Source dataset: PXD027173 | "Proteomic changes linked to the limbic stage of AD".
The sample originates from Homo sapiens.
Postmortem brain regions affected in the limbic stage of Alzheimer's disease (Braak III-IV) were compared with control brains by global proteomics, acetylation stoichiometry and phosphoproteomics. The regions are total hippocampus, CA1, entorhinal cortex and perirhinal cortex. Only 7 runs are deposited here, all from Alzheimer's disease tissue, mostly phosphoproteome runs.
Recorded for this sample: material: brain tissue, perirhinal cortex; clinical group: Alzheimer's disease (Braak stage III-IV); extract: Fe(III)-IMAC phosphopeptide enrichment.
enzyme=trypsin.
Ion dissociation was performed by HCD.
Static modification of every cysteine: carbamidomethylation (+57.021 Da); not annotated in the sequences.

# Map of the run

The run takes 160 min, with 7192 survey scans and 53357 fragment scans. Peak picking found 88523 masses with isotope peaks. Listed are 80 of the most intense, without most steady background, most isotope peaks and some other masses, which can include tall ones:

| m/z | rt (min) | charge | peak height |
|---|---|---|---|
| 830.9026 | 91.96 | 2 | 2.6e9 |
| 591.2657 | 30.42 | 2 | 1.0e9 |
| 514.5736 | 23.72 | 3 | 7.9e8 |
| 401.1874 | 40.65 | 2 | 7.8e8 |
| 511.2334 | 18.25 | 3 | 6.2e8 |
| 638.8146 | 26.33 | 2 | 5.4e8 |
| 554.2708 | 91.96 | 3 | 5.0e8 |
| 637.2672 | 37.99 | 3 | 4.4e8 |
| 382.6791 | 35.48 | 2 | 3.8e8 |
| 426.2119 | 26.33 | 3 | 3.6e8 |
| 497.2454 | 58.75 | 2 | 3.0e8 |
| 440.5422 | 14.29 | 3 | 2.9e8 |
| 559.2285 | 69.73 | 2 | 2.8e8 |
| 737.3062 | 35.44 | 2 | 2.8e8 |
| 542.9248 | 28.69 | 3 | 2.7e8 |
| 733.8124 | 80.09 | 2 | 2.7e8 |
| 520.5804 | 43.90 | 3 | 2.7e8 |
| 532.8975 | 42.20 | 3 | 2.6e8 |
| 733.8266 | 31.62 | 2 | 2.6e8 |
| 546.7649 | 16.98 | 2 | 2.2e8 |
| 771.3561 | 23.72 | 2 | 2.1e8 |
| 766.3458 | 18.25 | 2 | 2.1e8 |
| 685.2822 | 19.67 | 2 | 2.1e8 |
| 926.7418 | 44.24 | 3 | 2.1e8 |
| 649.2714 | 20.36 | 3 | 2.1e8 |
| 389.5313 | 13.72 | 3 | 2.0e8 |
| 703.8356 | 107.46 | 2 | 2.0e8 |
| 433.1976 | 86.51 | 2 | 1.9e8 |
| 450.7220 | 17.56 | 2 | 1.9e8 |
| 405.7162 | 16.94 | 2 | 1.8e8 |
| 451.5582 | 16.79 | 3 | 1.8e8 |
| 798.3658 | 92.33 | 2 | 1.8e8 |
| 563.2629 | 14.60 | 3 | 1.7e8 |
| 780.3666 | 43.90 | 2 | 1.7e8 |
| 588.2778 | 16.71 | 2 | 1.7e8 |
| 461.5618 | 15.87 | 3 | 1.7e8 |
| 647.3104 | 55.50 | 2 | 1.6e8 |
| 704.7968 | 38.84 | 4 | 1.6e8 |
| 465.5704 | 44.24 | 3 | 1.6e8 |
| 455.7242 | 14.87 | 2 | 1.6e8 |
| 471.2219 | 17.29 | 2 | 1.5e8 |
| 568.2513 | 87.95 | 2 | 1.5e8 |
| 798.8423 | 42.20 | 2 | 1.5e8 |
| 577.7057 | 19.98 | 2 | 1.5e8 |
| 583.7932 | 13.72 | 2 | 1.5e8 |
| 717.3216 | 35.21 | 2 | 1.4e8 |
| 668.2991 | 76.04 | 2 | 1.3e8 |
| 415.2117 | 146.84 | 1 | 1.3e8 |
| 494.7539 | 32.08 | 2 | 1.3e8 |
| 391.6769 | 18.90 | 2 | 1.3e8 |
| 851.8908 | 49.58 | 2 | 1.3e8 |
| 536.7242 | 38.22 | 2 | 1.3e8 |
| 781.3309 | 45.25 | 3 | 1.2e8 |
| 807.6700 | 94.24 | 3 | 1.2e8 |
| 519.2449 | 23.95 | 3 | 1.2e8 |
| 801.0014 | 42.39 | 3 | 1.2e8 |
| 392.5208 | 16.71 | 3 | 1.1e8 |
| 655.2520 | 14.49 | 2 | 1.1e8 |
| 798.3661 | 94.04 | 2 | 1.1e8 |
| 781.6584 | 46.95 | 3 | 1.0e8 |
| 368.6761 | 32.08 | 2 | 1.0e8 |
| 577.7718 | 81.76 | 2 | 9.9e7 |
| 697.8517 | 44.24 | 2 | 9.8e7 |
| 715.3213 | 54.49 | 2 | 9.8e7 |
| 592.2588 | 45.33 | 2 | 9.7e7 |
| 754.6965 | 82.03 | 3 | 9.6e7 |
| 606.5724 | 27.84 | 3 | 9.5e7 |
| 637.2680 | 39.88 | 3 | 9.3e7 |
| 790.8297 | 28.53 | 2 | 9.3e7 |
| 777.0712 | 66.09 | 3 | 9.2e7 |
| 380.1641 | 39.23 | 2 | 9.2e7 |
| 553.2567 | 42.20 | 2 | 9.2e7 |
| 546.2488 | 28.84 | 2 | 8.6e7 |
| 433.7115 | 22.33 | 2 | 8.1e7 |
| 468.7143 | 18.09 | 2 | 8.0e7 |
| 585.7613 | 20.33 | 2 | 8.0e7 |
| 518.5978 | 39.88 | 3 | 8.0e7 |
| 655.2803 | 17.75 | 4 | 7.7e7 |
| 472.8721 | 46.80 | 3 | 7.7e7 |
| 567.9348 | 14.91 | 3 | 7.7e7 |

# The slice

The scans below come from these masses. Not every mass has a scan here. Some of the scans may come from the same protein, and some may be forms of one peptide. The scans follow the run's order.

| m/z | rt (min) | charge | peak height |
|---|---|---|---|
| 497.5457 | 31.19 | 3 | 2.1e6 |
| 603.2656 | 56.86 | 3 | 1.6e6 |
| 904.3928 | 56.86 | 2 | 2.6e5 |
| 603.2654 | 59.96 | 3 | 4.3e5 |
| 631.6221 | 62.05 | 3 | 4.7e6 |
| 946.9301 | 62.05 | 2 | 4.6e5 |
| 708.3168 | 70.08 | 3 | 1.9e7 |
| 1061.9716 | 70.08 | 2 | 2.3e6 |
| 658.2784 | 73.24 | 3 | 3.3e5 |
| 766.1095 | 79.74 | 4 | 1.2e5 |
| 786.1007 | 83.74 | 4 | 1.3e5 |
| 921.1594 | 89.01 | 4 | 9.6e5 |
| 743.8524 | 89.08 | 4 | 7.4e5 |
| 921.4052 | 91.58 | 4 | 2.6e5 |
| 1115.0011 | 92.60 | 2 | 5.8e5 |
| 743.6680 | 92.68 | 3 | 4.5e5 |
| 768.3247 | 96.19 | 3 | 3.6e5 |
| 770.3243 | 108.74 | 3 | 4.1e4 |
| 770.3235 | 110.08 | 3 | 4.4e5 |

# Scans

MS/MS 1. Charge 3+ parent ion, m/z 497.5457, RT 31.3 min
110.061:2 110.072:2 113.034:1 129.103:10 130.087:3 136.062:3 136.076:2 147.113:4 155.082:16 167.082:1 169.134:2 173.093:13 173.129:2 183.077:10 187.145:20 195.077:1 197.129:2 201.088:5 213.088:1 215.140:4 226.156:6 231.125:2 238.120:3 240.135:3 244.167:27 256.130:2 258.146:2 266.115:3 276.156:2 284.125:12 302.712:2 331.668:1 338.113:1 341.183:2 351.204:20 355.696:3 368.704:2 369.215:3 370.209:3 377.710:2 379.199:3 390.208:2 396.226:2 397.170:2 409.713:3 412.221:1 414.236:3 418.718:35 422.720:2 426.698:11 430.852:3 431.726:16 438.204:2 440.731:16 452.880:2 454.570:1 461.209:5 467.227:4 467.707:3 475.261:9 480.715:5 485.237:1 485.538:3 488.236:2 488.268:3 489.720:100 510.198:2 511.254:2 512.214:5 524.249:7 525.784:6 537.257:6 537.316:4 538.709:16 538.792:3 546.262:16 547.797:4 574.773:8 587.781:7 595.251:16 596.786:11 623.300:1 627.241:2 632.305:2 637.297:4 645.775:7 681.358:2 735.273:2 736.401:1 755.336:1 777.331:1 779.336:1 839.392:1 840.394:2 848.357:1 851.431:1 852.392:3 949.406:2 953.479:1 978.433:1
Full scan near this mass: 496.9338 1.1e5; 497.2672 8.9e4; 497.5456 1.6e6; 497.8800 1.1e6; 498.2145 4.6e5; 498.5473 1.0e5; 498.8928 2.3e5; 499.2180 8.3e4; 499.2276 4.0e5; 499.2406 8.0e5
Matched peaks:
y1 +K: 147.113
y2 +P: 244.167
y4 +TS(ph): 512.214
y5 +D: 627.241
y6 +K: 755.336
y7 +P: 852.392
y7(2+): 426.698
y8(2+) +S(ph): 510.198
y9(2+) +G: 538.709
y10(2+) +L: 595.251
y10(3+): 397.170
y11(2+) +T: 645.775
y11(3+): 430.852
b2 +EA: 201.088
y1-H2O: 129.103
y1-NH3: 130.087
y2-H2O: 226.156
y4-H3PO4: 414.236
y7-H3PO4(2+): 377.710
y8-H3PO4(2+): 461.209
y9-H3PO4: 978.433
y9-H3PO4(2+): 489.720
y10-H3PO4(2+): 546.262
y11-H3PO4(2+): 596.786
y12-H3PO4(2+): 632.305
b2-H2O: 183.077
b3-H2O: 284.125
a2: 173.093
int(TL-CO): 187.145
int(TL-H2O): 197.129
int(TL): 215.140
int(LGS(ph)): 338.113
int(PKD): 341.183
ID: EATLGS(ph)PKDTS(ph)PK
P(correct): 80%
Not ruled out: EATLGS(ph)PKDT(ph)SPK [15%]
These differ only in where the modification sits.

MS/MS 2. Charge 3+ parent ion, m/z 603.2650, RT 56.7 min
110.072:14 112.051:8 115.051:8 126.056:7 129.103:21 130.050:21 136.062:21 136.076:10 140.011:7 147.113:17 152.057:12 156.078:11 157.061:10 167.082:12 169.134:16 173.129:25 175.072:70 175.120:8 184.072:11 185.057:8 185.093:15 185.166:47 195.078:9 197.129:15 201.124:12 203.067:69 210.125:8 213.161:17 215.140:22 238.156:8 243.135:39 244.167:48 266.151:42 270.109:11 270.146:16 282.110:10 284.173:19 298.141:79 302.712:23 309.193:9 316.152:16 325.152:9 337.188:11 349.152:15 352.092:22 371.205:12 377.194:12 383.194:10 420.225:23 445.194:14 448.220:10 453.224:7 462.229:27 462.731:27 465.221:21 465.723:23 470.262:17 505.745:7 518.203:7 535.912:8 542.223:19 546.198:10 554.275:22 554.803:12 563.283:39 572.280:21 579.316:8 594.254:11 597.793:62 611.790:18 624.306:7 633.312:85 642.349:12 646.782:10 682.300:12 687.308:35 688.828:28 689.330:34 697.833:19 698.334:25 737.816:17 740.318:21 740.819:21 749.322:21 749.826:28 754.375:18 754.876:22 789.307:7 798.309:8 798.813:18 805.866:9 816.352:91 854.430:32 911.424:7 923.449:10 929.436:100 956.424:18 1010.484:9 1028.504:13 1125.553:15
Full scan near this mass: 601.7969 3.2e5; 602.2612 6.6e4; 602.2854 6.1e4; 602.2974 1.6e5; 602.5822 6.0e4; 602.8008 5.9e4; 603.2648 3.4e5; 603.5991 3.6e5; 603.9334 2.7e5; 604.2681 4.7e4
Matched peaks:
y1 +K: 147.113
y2 +H: 284.173
y3 +S: 371.205
y5 +NS: 572.280
y6 +D: 687.308
y7 +E: 816.352
y8 +L: 929.436
y8(2+): 465.221
y9 +V: 1028.504
y10 +P: 1125.553
y10(2+): 563.283
y11(2+) +S(ph): 646.782
y12(2+) +A: 682.300
y14(3+) +LE: 535.912
b2 +DS: 203.067
b3 +L: 316.152
b4 +E: 445.194
y1-H2O: 129.103
y5-H2O: 554.275
y8-H2O: 911.424
y9-H2O(2+): 505.745
y11-H3PO4(2+): 597.793
y12-H3PO4(2+): 633.312
y13-H3PO4(2+): 697.833
y13-H2O(2+): 737.816
y14-H3PO4(2+): 754.375
b2-H2O: 185.057
b3-H2O: 298.141
a2: 175.072
int(PV-CO): 169.134
int(SL-CO): 173.129
int(VL-CO): 185.166
int(PV): 197.129
int(SL): 201.124
int(VL): 213.161
int(LE-CO): 215.140
int(LE): 243.135
imm H: 110.072
y8(2+) 13C: 465.723
y13-H3PO4(2+) 13C: 698.334
y14-H3PO4(2+) 13C: 754.876
ID: DSLEAS(ph)PVLEDNSSHK
P(correct): 99%

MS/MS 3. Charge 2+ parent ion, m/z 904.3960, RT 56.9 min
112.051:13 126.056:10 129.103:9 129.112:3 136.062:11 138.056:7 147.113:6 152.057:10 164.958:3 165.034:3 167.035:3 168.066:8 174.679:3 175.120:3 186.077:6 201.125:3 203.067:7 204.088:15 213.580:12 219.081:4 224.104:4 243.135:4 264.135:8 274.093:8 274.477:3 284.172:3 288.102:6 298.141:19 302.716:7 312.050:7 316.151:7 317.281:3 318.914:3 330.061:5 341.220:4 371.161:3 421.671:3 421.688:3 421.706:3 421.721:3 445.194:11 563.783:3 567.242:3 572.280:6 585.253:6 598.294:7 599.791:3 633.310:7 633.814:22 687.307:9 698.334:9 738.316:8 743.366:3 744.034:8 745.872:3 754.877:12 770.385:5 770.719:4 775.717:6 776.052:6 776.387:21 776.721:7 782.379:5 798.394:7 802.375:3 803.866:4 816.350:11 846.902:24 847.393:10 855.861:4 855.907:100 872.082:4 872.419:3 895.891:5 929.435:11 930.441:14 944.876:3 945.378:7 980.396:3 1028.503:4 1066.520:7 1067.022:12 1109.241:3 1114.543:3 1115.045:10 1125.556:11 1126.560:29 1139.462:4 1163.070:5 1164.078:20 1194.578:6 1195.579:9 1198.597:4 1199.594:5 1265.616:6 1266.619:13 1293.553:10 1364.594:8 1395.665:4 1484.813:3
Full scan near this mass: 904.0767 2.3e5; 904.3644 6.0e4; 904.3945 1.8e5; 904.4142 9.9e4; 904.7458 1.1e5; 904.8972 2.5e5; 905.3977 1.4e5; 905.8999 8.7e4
The same neutral mass as scan 2, at another charge and at about the same time. The peaks in common include that scan's y1, y2, y5, y6, y7, y8, y9 and y10.
Matched peaks:
y1 +K: 147.113
y2 +H: 284.172
y5 +NSS: 572.280
y6 +D: 687.307
y7 +E: 816.350
y8 +L: 929.435
y9 +V: 1028.503
y10 +P: 1125.556
b2 +DS: 203.067
b3 +L: 316.151
b4 +E: 445.194
y1-H2O: 129.103
y11-H3PO4: 1194.578
y12-H3PO4: 1265.616
y12-H3PO4(2+): 633.310
b3-H2O: 298.141
b6-H3PO4: 585.253
ID: DSLEAS(ph)PVLEDNSSHK
P(correct): 99%

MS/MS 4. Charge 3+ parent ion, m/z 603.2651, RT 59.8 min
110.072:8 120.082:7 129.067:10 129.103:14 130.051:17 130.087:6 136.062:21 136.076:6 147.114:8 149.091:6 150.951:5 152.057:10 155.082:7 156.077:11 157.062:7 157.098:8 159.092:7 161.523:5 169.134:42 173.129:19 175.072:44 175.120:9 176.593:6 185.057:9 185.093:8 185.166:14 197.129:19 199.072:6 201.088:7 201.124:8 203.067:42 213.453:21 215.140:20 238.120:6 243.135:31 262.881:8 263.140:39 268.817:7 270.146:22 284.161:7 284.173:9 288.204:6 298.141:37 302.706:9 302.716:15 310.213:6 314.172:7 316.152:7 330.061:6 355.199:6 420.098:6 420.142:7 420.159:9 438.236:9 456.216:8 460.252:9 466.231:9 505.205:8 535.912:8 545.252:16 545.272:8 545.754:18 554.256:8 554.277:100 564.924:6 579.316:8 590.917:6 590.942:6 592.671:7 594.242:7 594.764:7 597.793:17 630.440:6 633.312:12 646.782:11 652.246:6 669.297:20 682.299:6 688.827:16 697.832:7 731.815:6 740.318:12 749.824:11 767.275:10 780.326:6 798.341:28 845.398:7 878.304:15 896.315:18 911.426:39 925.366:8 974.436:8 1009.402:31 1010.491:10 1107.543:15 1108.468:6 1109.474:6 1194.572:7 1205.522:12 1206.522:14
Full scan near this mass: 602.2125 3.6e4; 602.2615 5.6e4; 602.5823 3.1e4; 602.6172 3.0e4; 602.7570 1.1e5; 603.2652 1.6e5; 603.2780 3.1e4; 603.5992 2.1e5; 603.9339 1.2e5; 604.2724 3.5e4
Same precursor as scan 2, but 3 min later. A modification may sit on another residue here, which would move the fragments between the two sites. The peaks in common include scan 2's b2, b3, y1, y2, y11(2+), y12(2+) and y14(3+).
Matched peaks:
y1 +K: 147.114
y2 +H: 284.173
y5 +NS(ph)S: 652.246
y6 +D: 767.275
y7 +E: 896.315
y8 +L: 1009.402
y8(2+): 505.205
y9 +V: 1108.468
y10 +P: 1205.522
y11(2+) +S: 646.782
y12(2+) +A: 682.299
y14(3+) +LE: 535.912
y15(3+) +S: 564.924
b2 +DS: 203.067
b3 +L: 316.152
y1-H2O: 129.103
y1-NH3: 130.087
y6-H3PO4: 669.297
y7-H3PO4: 798.341
y7-H2O: 878.304
y8-H3PO4: 911.426
y8-H3PO4(2+): 456.216
y9-H3PO4: 1010.491
y10-H3PO4: 1107.543
y11-H3PO4: 1194.572
y11-H3PO4(2+): 597.793
y12-H3PO4(2+): 633.312
y13-H3PO4(2+): 697.832
b2-H2O: 185.057
b3-H2O: 298.141
a2: 175.072
int(SP-CO): 157.098
int(PV-CO): 169.134
int(SL-CO): 173.129
int(SP): 185.093
int(PV): 197.129
int(EA): 201.088
int(SL): 201.124
int(LE-CO): 215.140
int(LE): 243.135
int(SPV): 284.161
int(PVL): 310.213
int(LEA): 314.172
int(ASPV): 355.199
imm H: 110.072
y9 13C: 1109.474
y10 13C: 1206.522
ID: DSLEASPVLEDNS(ph)SHK
P(correct): 50%
Not ruled out: DSLEASPVLEDNSS(ph)HK [50%]
These differ only in where the modification sits.

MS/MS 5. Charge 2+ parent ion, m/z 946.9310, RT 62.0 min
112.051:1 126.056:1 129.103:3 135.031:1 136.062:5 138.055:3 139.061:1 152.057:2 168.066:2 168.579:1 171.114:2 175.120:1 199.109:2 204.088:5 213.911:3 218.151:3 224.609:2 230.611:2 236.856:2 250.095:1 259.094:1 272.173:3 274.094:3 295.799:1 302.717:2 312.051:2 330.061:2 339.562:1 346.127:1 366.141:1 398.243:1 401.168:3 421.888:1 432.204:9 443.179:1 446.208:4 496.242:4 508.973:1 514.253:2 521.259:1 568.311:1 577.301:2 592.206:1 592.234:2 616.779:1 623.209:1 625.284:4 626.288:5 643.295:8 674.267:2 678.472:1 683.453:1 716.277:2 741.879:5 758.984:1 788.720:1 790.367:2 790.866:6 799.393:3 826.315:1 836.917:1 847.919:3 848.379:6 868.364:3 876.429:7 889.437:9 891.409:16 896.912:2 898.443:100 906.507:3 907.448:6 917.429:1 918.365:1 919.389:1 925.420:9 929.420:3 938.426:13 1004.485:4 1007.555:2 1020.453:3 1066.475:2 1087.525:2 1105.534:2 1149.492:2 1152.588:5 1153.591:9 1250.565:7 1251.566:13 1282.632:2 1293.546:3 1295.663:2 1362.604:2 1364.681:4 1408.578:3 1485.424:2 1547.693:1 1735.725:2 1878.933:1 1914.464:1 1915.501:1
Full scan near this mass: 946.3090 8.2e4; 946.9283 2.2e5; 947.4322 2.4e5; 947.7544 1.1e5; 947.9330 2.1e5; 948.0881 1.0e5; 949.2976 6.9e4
Matched peaks:
y1 +R: 175.120
y3 +PC: 432.204
y8: 1066.475
y10 +PS: 1250.565
y13(2+) +SLE: 790.367
b2 +TP: 199.109
b4 +DS: 401.168
b5 +L: 514.253
b6 +E: 643.295
y10-H3PO4: 1152.588
y10-H2O(2+): 616.779
b5-H2O: 496.242
b6-H2O: 625.284
a2: 171.114
p-NH3(2+): 938.426
ID: TPDSLEPSPLKES(ph)PCR
P(correct): 95%

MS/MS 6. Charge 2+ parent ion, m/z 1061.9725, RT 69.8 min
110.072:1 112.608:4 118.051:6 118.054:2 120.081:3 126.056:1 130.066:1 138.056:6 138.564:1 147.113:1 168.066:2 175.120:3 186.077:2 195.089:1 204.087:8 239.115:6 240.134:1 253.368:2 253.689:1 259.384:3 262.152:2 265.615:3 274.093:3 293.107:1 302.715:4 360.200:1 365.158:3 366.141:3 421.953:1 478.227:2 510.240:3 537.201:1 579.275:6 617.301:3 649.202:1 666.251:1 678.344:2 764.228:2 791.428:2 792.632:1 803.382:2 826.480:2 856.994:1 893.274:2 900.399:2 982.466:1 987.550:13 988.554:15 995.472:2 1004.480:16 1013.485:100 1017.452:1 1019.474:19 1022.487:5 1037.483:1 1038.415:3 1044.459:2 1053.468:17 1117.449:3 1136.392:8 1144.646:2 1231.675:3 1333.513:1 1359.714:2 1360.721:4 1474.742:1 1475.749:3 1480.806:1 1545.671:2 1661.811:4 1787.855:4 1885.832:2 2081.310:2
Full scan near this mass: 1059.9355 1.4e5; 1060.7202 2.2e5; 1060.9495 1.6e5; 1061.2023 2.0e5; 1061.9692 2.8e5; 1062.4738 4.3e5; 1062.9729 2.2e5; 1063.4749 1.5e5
Matched peaks:
y1 +R: 175.120
y2 +S: 262.152
y4 +SE: 478.227
y5 +T: 579.275
y6 +V: 678.344
y7 +L: 791.428
y9 +PV: 987.550
y13: 1359.714
y14 +D: 1474.742
b2 +HT: 239.115
b6: 649.202
b7 +D: 764.228
b8 +E: 893.274
b11 +SGV: 1136.392
b4-H3PO4: 365.158
b7-H3PO4: 666.251
b11-H3PO4: 1038.415
p-NH3(2+): 1053.468
imm H: 110.072
y9 13C: 988.554
ID: HTGS(ph)GEDESGVPVLVTSESR
P(correct): 98%

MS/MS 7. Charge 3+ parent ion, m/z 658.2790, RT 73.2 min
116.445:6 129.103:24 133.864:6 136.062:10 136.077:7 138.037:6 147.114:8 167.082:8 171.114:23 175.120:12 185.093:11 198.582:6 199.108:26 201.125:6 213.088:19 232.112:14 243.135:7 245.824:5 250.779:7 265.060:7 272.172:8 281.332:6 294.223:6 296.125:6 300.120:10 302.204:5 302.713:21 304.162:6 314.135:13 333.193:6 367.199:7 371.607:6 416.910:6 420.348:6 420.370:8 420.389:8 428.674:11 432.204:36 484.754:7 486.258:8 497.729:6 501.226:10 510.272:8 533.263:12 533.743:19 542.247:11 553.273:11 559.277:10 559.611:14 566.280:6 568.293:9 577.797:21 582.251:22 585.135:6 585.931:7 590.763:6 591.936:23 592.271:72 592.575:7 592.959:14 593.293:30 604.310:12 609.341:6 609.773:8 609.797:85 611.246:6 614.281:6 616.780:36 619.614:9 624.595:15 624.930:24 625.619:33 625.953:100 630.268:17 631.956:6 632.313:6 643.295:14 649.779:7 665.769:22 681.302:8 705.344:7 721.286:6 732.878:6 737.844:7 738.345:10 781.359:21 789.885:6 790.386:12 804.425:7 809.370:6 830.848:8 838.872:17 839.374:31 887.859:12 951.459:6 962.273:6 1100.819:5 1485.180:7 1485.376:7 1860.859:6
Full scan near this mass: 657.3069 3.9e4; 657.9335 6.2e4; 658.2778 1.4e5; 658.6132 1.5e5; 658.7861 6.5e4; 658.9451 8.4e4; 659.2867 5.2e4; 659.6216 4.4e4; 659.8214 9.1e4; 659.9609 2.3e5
Compared with scan 5, the neutral mass is about 79.97 Da heavier. The peaks in common include that scan's b2, b6, y1 and y3.
Matched peaks:
y1 +R: 175.120
y3 +PC: 432.204
y6(2+) +KES(ph): 428.674
y8(2+) +PL: 533.743
y10(2+) +PS(ph): 665.769
y14(2+): 887.859
y15(3+) +P: 624.595
b2 +TP: 199.108
b3 +D: 314.135
b6 +SLE: 643.295
y4-H3PO4: 501.226
y5-H3PO4: 630.268
y8-H3PO4(2+): 484.754
y10-H3PO4(2+): 616.780
y11-H3PO4(2+): 681.302
y11-H2O(2+): 721.286
y12-H3PO4(2+): 737.844
y13-H3PO4(2+): 781.359
y14-H3PO4(2+): 838.872
b3-H2O: 296.125
b8-H3PO4: 809.370
a2: 171.114
p-H3PO4(3+): 625.619
int(PDS): 300.120
int(PDSLE): 542.247
y15(3+) 13C: 624.930
y12-H3PO4(2+) 13C: 738.345
y14-H3PO4(2+) 13C: 839.374
ID: TPDSLEPS(ph)PLKES(ph)PCR
P(correct): 99%

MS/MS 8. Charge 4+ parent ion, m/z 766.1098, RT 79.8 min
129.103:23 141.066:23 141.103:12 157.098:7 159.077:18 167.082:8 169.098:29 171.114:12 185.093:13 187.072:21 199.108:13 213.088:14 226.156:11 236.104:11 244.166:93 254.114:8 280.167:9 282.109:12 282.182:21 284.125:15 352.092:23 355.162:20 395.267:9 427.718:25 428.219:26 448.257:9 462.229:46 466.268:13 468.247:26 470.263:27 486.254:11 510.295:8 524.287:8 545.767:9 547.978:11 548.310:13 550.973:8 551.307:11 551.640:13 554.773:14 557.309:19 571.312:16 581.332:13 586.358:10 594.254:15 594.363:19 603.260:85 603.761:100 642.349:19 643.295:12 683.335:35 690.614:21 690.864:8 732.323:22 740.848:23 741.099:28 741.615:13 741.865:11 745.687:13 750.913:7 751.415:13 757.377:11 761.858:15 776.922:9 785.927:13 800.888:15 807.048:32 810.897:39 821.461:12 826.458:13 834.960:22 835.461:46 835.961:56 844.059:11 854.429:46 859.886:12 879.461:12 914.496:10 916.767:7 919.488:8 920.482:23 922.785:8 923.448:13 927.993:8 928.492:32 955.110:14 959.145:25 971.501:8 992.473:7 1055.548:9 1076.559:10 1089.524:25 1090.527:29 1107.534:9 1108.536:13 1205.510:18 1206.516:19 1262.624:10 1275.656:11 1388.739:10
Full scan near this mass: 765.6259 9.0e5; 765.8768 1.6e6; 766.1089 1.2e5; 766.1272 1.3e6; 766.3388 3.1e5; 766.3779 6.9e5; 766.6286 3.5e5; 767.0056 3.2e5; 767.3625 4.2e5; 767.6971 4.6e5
Matched peaks:
y2 +PK: 244.166
y14(2+): 800.888
y21(3+): 807.048
y24(3+) +SLE: 916.767
y25(3+) +D: 955.110
y26(4+) +P: 740.848
b2 +TP: 199.108
b6: 643.295
y1-H2O: 129.103
y2-H2O: 226.156
y8-H2O: 854.429
y8-H2O(2+): 427.718
a2: 171.114
p-H3PO4(4+): 741.615
p-NH3(4+): 761.858
y8-H2O(2+) 13C: 428.219
y26(4+) 13C: 741.099
p-H3PO4(4+) 13C: 741.865
ID: TPDSLEPS(ph)PLKESPCRDSLESSPVEPK
P(correct): 25%
Not ruled out: TPDSLEPSPLKES(ph)PCRDSLESSPVEPK [15%]; TPDSLEPSPLKESPCRDSLESS(ph)PVEPK [10%]; TPDSLEPSPLKESPCRDSLES(ph)SPVEPK [5%]
These differ only in where the modification sits.

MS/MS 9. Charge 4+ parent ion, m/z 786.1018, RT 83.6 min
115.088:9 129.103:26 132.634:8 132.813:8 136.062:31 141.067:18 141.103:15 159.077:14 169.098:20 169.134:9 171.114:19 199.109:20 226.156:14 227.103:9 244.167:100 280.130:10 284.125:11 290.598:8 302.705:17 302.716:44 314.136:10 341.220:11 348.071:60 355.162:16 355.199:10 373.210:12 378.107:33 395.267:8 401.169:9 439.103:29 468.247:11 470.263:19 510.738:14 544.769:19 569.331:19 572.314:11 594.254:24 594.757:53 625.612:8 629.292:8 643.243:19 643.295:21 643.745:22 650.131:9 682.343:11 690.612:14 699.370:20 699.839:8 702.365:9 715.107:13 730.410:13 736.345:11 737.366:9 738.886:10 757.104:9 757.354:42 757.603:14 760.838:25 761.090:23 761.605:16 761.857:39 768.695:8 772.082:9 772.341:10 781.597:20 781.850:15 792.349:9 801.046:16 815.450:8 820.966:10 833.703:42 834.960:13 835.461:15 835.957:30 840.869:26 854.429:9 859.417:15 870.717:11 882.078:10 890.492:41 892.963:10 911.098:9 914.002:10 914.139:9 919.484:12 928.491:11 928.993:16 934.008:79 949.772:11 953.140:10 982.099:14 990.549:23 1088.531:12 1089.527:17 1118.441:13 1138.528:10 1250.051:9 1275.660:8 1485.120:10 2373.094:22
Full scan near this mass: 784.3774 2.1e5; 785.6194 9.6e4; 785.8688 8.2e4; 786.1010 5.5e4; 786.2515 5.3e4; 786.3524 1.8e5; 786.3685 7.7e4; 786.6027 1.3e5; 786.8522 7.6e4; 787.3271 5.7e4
Matched peaks:
y2 +PK: 244.167
y3 +E: 373.210
y5 +PV: 569.331
y13(2+): 792.349
y14(2+) +P: 840.869
y21(2+): 1250.051
y21(3+): 833.703
y26(4+): 760.838
b2 +TP: 199.109
b3 +D: 314.136
b4 +S: 401.169
b6 +LE: 643.295
y1-H2O: 129.103
y2-H2O: 226.156
y3-H2O: 355.199
y8-H3PO4: 854.429
b13-H3PO4(2+): 682.343
a2: 171.114
p-H3PO4(4+): 761.605
p-H2O(4+): 781.597
p-NH3(4+): 781.850
y26(4+) 13C: 761.090
p-H3PO4(4+) 13C: 761.857
ID: TPDSLEPS(ph)PLKESPCRDSLESS(ph)PVEPK
P(correct): 20%
Not ruled out: TPDSLEPS(ph)PLKESPCRDSLES(ph)SPVEPK [20%]; TPDSLEPSPLKES(ph)PCRDSLESS(ph)PVEPK [15%]; TPDSLEPSPLKES(ph)PCRDSLES(ph)SPVEPK [15%]
These differ only in where the modification sits.

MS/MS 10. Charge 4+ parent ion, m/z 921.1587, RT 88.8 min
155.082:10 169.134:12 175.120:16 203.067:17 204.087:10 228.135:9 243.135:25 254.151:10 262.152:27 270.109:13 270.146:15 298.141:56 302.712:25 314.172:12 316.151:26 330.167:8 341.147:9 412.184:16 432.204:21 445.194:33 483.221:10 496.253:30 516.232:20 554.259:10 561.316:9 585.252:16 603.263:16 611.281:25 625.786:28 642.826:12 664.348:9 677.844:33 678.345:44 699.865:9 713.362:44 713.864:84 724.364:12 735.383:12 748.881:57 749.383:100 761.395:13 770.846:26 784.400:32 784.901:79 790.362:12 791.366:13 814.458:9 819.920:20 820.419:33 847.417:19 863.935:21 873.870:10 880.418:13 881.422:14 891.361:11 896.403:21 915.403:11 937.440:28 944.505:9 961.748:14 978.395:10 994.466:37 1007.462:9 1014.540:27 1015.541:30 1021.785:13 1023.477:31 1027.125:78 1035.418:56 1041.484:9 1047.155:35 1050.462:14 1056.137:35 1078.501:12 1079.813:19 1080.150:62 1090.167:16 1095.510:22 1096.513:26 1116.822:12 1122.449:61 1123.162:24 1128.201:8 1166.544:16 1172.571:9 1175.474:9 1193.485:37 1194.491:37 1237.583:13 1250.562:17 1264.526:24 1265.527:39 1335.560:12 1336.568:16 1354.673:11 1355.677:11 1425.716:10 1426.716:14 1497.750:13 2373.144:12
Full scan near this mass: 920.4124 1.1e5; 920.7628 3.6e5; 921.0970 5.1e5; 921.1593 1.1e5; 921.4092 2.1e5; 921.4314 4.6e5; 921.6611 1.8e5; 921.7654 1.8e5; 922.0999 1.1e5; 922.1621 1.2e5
Matched peaks:
y1 +R: 175.120
y3 +PC: 432.204
y10: 1250.562
y10(2+): 625.786
y13(2+) +SLE: 790.362
y15(2+) +PD: 896.403
y20(2+): 1166.544
y27(3+): 1056.137
y28(3+) +A: 1079.813
b2 +DS: 203.067
b3 +L: 316.151
b4 +E: 445.194
b5 +A: 516.232
y15-H3PO4(2+): 847.417
b3-H2O: 298.141
b6-H3PO4: 585.252
y28(3+) 13C: 1080.150
ID: DSLEAS(ph)PVLEDNSSHKTPDSLEPSPLKES(ph)PCR
P(correct): 20%
Not ruled out: DSLEASPVLEDNSSHKT(ph)PDSLEPSPLKES(ph)PCR [20%]; DSLEASPVLEDNSS(ph)HKTPDSLEPSPLKES(ph)PCR [15%]; DSLEASPVLEDNS(ph)SHKTPDSLEPSPLKES(ph)PCR [15%]
These differ only in where the modification sits.

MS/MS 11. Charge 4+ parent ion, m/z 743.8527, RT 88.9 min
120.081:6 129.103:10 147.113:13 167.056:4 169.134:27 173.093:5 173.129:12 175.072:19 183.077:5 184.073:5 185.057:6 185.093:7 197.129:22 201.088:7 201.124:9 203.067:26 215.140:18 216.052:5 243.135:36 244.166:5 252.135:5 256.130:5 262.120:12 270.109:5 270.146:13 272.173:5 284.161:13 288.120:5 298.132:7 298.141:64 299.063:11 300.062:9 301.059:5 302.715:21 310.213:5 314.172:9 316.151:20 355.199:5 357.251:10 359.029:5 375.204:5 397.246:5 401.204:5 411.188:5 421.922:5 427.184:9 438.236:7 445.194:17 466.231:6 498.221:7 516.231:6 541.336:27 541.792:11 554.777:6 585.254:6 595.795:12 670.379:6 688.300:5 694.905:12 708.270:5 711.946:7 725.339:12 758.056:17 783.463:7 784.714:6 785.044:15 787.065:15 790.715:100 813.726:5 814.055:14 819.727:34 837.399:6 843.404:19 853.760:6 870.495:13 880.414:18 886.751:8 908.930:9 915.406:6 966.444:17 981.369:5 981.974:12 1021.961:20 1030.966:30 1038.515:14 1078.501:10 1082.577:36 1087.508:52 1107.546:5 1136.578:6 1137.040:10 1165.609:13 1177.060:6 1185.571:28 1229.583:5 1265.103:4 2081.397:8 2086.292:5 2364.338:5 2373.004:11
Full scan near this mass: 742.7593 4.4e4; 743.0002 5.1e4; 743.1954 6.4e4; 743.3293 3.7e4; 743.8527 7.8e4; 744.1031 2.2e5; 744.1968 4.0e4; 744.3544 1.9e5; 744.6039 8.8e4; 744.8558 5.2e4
Relative to scan 3, this peptide measures about 1164.60 Da heavier. The peaks in common include that scan's b2, b3, b4 and y1.
Matched peaks:
y1 +K: 147.113
y3 +PL: 357.251
y5 +PS: 541.336
y6 +E: 670.379
y7 +L: 783.463
y8 +S: 870.495
y10 +PD: 1082.577
y10(2+): 541.792
y16(2+): 908.930
y17(2+) +D: 966.444
y18(2+) +E: 1030.966
y19(2+) +L: 1087.508
y19(3+): 725.339
y20(2+) +V: 1137.040
y21(2+) +P: 1185.571
y21(3+): 790.715
y22(3+) +S: 819.727
y23(3+) +A: 843.404
b2 +DS: 203.067
b3 +L: 316.151
b4 +E: 445.194
b5 +A: 516.231
y1-H2O: 129.103
y11-H3PO4: 1165.609
y18-H3PO4(2+): 981.974
y18-H2O(2+): 1021.961
y19-H3PO4(2+): 1038.515
y19-H2O(2+): 1078.501
y21-H3PO4(2+): 1136.578
y21-NH3(2+): 1177.060
b2-H2O: 185.057
b3-H2O: 298.141
b4-H2O: 427.184
b5-H2O: 498.221
b6-H2O: 585.254
a2: 175.072
int(PV-CO): 169.134
int(EA-CO): 173.093
int(SL-CO): 173.129
int(EA-H2O): 183.077
int(SP): 185.093
int(PV): 197.129
int(EA): 201.088
int(SL): 201.124
int(LE-CO): 215.140
int(LE): 243.135
int(ASP): 256.130
int(EAS-H2O): 270.109
int(SPV): 284.161
int(EAS): 288.120
int(PVL): 310.213
int(LEA): 314.172
int(ASPV): 355.199
int(SPVL): 397.246
int(SLEA): 401.204
int(EPSP): 411.188
ID: DSLEASPVLEDNSSHKT(ph)PDSLEPSPLK
P(correct): 75%
Not ruled out: DSLEASPVLEDNSS(ph)HKTPDSLEPSPLK [10%]; DSLEASPVLEDNS(ph)SHKTPDSLEPSPLK [10%]
These differ only in where the modification sits.

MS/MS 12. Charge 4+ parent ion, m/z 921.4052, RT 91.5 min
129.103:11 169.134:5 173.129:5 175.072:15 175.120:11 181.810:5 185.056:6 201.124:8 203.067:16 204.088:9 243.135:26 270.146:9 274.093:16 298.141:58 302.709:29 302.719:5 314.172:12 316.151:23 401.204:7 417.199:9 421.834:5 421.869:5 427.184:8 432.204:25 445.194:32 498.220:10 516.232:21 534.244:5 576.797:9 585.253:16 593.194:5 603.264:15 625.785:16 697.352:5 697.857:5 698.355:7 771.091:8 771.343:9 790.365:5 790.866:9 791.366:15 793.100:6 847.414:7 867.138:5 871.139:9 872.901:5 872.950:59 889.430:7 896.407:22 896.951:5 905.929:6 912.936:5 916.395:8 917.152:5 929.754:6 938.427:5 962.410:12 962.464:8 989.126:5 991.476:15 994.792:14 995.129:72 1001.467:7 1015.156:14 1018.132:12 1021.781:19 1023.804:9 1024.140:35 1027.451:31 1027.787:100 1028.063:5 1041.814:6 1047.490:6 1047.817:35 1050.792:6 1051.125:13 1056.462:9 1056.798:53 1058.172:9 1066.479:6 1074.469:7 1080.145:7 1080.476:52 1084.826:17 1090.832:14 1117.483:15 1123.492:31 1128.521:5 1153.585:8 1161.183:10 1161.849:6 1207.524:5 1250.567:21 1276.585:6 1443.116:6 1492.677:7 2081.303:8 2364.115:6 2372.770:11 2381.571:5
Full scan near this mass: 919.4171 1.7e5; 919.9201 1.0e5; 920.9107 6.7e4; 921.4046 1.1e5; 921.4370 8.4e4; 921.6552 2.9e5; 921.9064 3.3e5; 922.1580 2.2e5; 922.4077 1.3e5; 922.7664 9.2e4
Relative to scan 5, this peptide measures about 1789.74 Da heavier. Shared peaks include scan 5's y1, y3, y8, y10 and y13(2+).
Matched peaks:
y1 +R: 175.120
y3 +PC: 432.204
y8: 1066.479
y10 +PS: 1250.567
y10(2+): 625.785
y13(2+) +SLE: 790.365
y15(2+) +PD: 896.407
y26(3+): 1027.451
y27(3+) +S: 1056.462
y28(3+) +A: 1080.145
b2 +DS: 203.067
b3 +L: 316.151
b4 +E: 445.194
b5 +A: 516.232
b6 +S: 603.264
y10-H3PO4(2+): 576.797
y12-H3PO4(2+): 697.857
y15-H3PO4(2+): 847.414
b2-H2O: 185.056
b3-H2O: 298.141
b4-H2O: 427.184
b5-H2O: 498.220
b6-H2O: 585.253
a2: 175.072
a4: 417.199
p-NH3(4+): 917.152
int(LEA): 314.172
int(SLEA): 401.204
y12-H3PO4(2+) 13C: 698.355
y13(2+) 13C: 790.866
y13(2+) 13C2: 791.366
y26(3+) 13C: 1027.787
ID: DSLEASPVLEDN(deam)SSHKT(ph)PDSLEPSPLKES(ph)PCR
P(correct): 60%
Not ruled out: DSLEASPVLEDNSSHKT(ph)PDSLEPSPLKES(ph)PCR via the M+1 peak [15%]; DSLEASPVLEDNSS(ph)HKTPDSLEPSPLKES(ph)PCR via the M+1 peak [5%]; DSLEASPVLEDNS(ph)SHKTPDSLEPSPLKES(ph)PCR via the M+1 peak [5%]

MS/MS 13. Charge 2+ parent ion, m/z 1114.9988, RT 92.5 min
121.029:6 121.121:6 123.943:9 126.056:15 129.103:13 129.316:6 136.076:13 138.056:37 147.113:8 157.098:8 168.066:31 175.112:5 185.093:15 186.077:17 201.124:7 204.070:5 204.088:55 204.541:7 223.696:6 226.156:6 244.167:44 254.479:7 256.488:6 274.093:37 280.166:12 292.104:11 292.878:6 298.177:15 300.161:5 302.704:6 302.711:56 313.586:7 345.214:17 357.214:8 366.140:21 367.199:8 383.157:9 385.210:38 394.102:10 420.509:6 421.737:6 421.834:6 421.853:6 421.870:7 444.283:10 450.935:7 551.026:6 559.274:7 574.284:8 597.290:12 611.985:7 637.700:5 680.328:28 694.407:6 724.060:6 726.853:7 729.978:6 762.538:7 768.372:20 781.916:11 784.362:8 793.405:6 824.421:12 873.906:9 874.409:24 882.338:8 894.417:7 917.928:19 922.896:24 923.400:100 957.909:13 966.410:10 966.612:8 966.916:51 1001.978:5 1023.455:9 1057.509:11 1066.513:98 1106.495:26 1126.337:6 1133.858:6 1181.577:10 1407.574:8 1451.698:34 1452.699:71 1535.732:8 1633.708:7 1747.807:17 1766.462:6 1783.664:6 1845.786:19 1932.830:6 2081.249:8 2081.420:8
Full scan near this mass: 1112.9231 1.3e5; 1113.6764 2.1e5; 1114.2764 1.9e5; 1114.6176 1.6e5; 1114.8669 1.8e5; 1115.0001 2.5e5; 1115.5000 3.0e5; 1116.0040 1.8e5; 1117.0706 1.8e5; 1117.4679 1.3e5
Matched peaks:
y1 +K: 147.113
y2 +P: 244.167
y3 +T: 345.214
y4 +V: 444.283
y13: 1451.698
y16(2+) +PDT(ph): 922.896
y17(2+) +S: 966.410
b2 +SP: 185.093
b3 +L: 298.177
b4 +S: 385.210
b6 +PD: 597.290
y1-H2O: 129.103
y2-H2O: 226.156
y16-H3PO4(2+): 873.906
y17-NH3(2+): 957.909
b3-H2O: 280.166
b4-H2O: 367.199
b7-H3PO4: 680.328
a2: 157.098
a4: 357.214
p-NH3(2+): 1106.495
int(PDT(ph)): 394.102
imm Y: 136.076
ID: SPLSPDT(ph)PSSEEVSYEVTPK
P(correct): 85%
Not ruled out: SPLSPDTPSSEEVS(ph)YEVTPK [5%]
These differ only in where the modification sits.

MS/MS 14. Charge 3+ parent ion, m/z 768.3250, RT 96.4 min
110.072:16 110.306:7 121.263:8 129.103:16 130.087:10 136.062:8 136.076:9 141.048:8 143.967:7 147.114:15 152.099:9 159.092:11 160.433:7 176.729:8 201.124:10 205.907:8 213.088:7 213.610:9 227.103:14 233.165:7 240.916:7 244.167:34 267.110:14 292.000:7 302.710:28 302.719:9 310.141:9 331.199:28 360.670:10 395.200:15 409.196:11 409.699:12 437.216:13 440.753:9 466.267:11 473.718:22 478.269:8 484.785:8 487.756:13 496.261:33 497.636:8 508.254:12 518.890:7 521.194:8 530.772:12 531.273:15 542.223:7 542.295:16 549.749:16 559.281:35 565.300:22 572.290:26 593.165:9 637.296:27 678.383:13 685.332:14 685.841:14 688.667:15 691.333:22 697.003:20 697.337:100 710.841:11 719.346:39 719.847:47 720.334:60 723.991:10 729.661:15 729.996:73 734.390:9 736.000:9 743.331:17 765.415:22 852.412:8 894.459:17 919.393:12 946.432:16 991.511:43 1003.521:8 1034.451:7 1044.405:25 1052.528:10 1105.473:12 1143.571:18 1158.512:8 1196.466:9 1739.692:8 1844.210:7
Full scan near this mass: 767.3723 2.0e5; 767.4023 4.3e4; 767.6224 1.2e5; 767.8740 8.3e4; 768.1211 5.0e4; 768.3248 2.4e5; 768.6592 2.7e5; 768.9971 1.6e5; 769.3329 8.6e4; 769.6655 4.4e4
Matched peaks:
y1 +K: 147.114
y2 +P: 244.167
y3 +S: 331.199
y4 +F: 478.269
y5 +S: 565.300
y6 +L: 678.383
y7 +S: 765.415
y8 +E: 894.459
y9 +P: 991.511
y9(2+): 496.261
y10 +S(ph): 1158.512
y13(2+) +PET: 743.331
b2 +HE: 267.110
b4 +GL: 437.216
b5 +A: 508.254
b6 +E: 637.296
b9 +T(ph)PE: 1044.405
y1-H2O: 129.103
y1-NH3: 130.087
y10-H3PO4(2+): 530.772
b7-H3PO4: 720.334
b7-H3PO4(2+): 360.670
b8-H3PO4(2+): 409.196
b9-H3PO4: 946.432
b9-H3PO4(2+): 473.718
imm H: 110.072
y10-H3PO4(2+) 13C: 531.273
ID: HEGLAET(ph)PETS(ph)PESLSFSPK
P(correct): 99%

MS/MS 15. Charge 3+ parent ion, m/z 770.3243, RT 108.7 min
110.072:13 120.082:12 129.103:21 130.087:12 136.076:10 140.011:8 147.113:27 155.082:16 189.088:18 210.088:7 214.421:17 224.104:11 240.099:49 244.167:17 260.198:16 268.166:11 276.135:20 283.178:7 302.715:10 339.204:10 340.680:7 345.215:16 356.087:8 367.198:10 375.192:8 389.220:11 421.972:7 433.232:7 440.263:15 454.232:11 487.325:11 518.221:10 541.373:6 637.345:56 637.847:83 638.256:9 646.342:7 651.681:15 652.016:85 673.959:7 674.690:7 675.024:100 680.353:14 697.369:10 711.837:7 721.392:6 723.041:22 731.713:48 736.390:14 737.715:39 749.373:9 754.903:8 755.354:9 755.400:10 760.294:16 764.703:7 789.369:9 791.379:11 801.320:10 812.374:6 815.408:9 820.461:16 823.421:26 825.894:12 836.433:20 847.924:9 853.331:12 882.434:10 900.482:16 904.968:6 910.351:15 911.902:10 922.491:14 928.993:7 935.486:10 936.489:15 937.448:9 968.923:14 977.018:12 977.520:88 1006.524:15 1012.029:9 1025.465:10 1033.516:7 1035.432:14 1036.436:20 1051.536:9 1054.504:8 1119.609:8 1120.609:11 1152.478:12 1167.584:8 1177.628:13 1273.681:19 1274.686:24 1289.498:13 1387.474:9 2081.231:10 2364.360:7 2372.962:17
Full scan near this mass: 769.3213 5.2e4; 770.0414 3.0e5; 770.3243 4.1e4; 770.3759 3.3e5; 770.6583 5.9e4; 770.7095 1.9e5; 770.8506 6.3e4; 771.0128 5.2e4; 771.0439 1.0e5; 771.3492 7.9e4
Matched peaks:
y1 +K: 147.113
y2 +P: 244.167
y3 +T: 345.215
y6 +YEV: 736.390
y7 +S: 823.421
y8 +V: 922.491
y9 +E: 1051.536
b12: 1387.474
y1-H2O: 129.103
y1-NH3: 130.087
y9-H2O: 1033.516
b4-H3PO4: 367.198
b7-H3PO4: 760.294
b12-H3PO4: 1289.498
a1: 140.011
imm Y: 136.076
ID: S(ph)PLSPDT(ph)PSSEEVSYEVTPK
P(correct): 45%
Not ruled out: SPLS(ph)PDT(ph)PSSEEVSYEVTPK [25%]; S(ph)PLS(ph)PDTPSSEEVSYEVTPK [5%]
These differ only in where the modification sits.

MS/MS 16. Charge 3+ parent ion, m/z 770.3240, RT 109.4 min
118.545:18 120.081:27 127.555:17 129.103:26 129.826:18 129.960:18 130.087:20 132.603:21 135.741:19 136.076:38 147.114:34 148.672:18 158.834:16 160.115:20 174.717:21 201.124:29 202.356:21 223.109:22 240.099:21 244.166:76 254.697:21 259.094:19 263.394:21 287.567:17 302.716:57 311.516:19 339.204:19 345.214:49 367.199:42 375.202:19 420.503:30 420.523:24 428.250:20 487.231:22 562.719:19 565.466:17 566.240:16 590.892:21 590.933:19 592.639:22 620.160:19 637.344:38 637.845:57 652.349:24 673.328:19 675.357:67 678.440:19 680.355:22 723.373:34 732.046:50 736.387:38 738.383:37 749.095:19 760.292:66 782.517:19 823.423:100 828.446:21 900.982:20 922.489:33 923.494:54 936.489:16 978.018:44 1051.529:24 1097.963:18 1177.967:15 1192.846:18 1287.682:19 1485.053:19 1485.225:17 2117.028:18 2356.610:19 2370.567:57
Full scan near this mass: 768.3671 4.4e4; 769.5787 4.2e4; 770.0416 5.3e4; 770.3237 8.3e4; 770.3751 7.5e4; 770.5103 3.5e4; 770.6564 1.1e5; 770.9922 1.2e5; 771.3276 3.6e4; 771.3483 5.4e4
Against scan 13, this peptide measures about 79.97 Da heavier. The peaks in common include that scan's y1, y2 and y3.
Matched peaks:
y1 +K: 147.114
y2 +P: 244.166
y3 +T: 345.214
y6 +YEV: 736.387
y7 +S: 823.423
y8 +V: 922.489
y9 +E: 1051.529
y1-H2O: 129.103
y1-NH3: 130.087
b4-H3PO4: 367.199
b7-H3PO4: 760.292
imm Y: 136.076
ID: S(ph)PLSPDT(ph)PSSEEVSYEVTPK
P(correct): 50%
Not ruled out: SPLS(ph)PDT(ph)PSSEEVSYEVTPK [25%]
These differ only in where the modification sits.

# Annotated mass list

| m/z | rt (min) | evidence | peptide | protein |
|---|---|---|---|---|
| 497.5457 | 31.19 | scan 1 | EATLGS(ph)PKDTS(ph)PK (site uncertain) | ANK2 |
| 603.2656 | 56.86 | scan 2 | DSLEAS(ph)PVLEDNSSHK | ANK2 |
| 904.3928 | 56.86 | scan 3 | DSLEAS(ph)PVLEDNSSHK | ANK2 |
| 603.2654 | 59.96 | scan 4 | DSLEASPVLEDNS(ph)SHK (site uncertain) | ANK2 |
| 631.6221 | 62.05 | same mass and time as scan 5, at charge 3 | TPDSLEPSPLKES(ph)PCR | ANK2 |
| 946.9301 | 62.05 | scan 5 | TPDSLEPSPLKES(ph)PCR | ANK2 |
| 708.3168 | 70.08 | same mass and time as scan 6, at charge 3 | HTGS(ph)GEDESGVPVLVTSESR | ANK2 |
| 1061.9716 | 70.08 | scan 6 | HTGS(ph)GEDESGVPVLVTSESR | ANK2 |
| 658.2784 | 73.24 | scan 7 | TPDSLEPS(ph)PLKES(ph)PCR | ANK2 |
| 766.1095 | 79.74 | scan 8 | TPDSLEPS(ph)PLKESPCRDSLESSPVEPK (only a guess) | ANK2, if the peptide is right |
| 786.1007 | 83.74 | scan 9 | TPDSLEPS(ph)PLKESPCRDSLESS(ph)PVEPK (only a guess) | ANK2, if the peptide is right |
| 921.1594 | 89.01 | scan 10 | DSLEAS(ph)PVLEDNSSHKTPDSLEPSPLKES(ph)PCR (only a guess) | ANK2, if the peptide is right |
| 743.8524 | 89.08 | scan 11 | DSLEASPVLEDNSSHKT(ph)PDSLEPSPLK (site uncertain) | ANK2 |
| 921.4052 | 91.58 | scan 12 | DSLEASPVLEDN(deam)SSHKT(ph)PDSLEPSPLKES(ph)PCR (modification uncertain) | ANK2 |
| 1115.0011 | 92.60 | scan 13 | SPLSPDT(ph)PSSEEVSYEVTPK (site uncertain) | ANK2 |
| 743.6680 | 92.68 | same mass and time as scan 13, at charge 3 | SPLSPDT(ph)PSSEEVSYEVTPK (site uncertain) | ANK2 |
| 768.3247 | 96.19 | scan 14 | HEGLAET(ph)PETS(ph)PESLSFSPK | ANK2 |
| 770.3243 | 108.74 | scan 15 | S(ph)PLSPDT(ph)PSSEEVSYEVTPK (only a guess) | ANK2, if the peptide is right |
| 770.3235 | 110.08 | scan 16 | S(ph)PLSPDT(ph)PSSEEVSYEVTPK (uncertain) | ANK2, if the peptide is right |

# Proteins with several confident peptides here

- Scans 1, 2, 3, 4, 5, 6, 7, 11, 12, 13 and 14: 8 peptides of Ankyrin-2 (ANK2, Q01484). These scans cover residues 2233-2252, 2310-2322, 2435-2466, 2534-2553 and 2639-2658 of its 3957 residues. Scans 8, 9, 10, 15 and 16 may belong here too.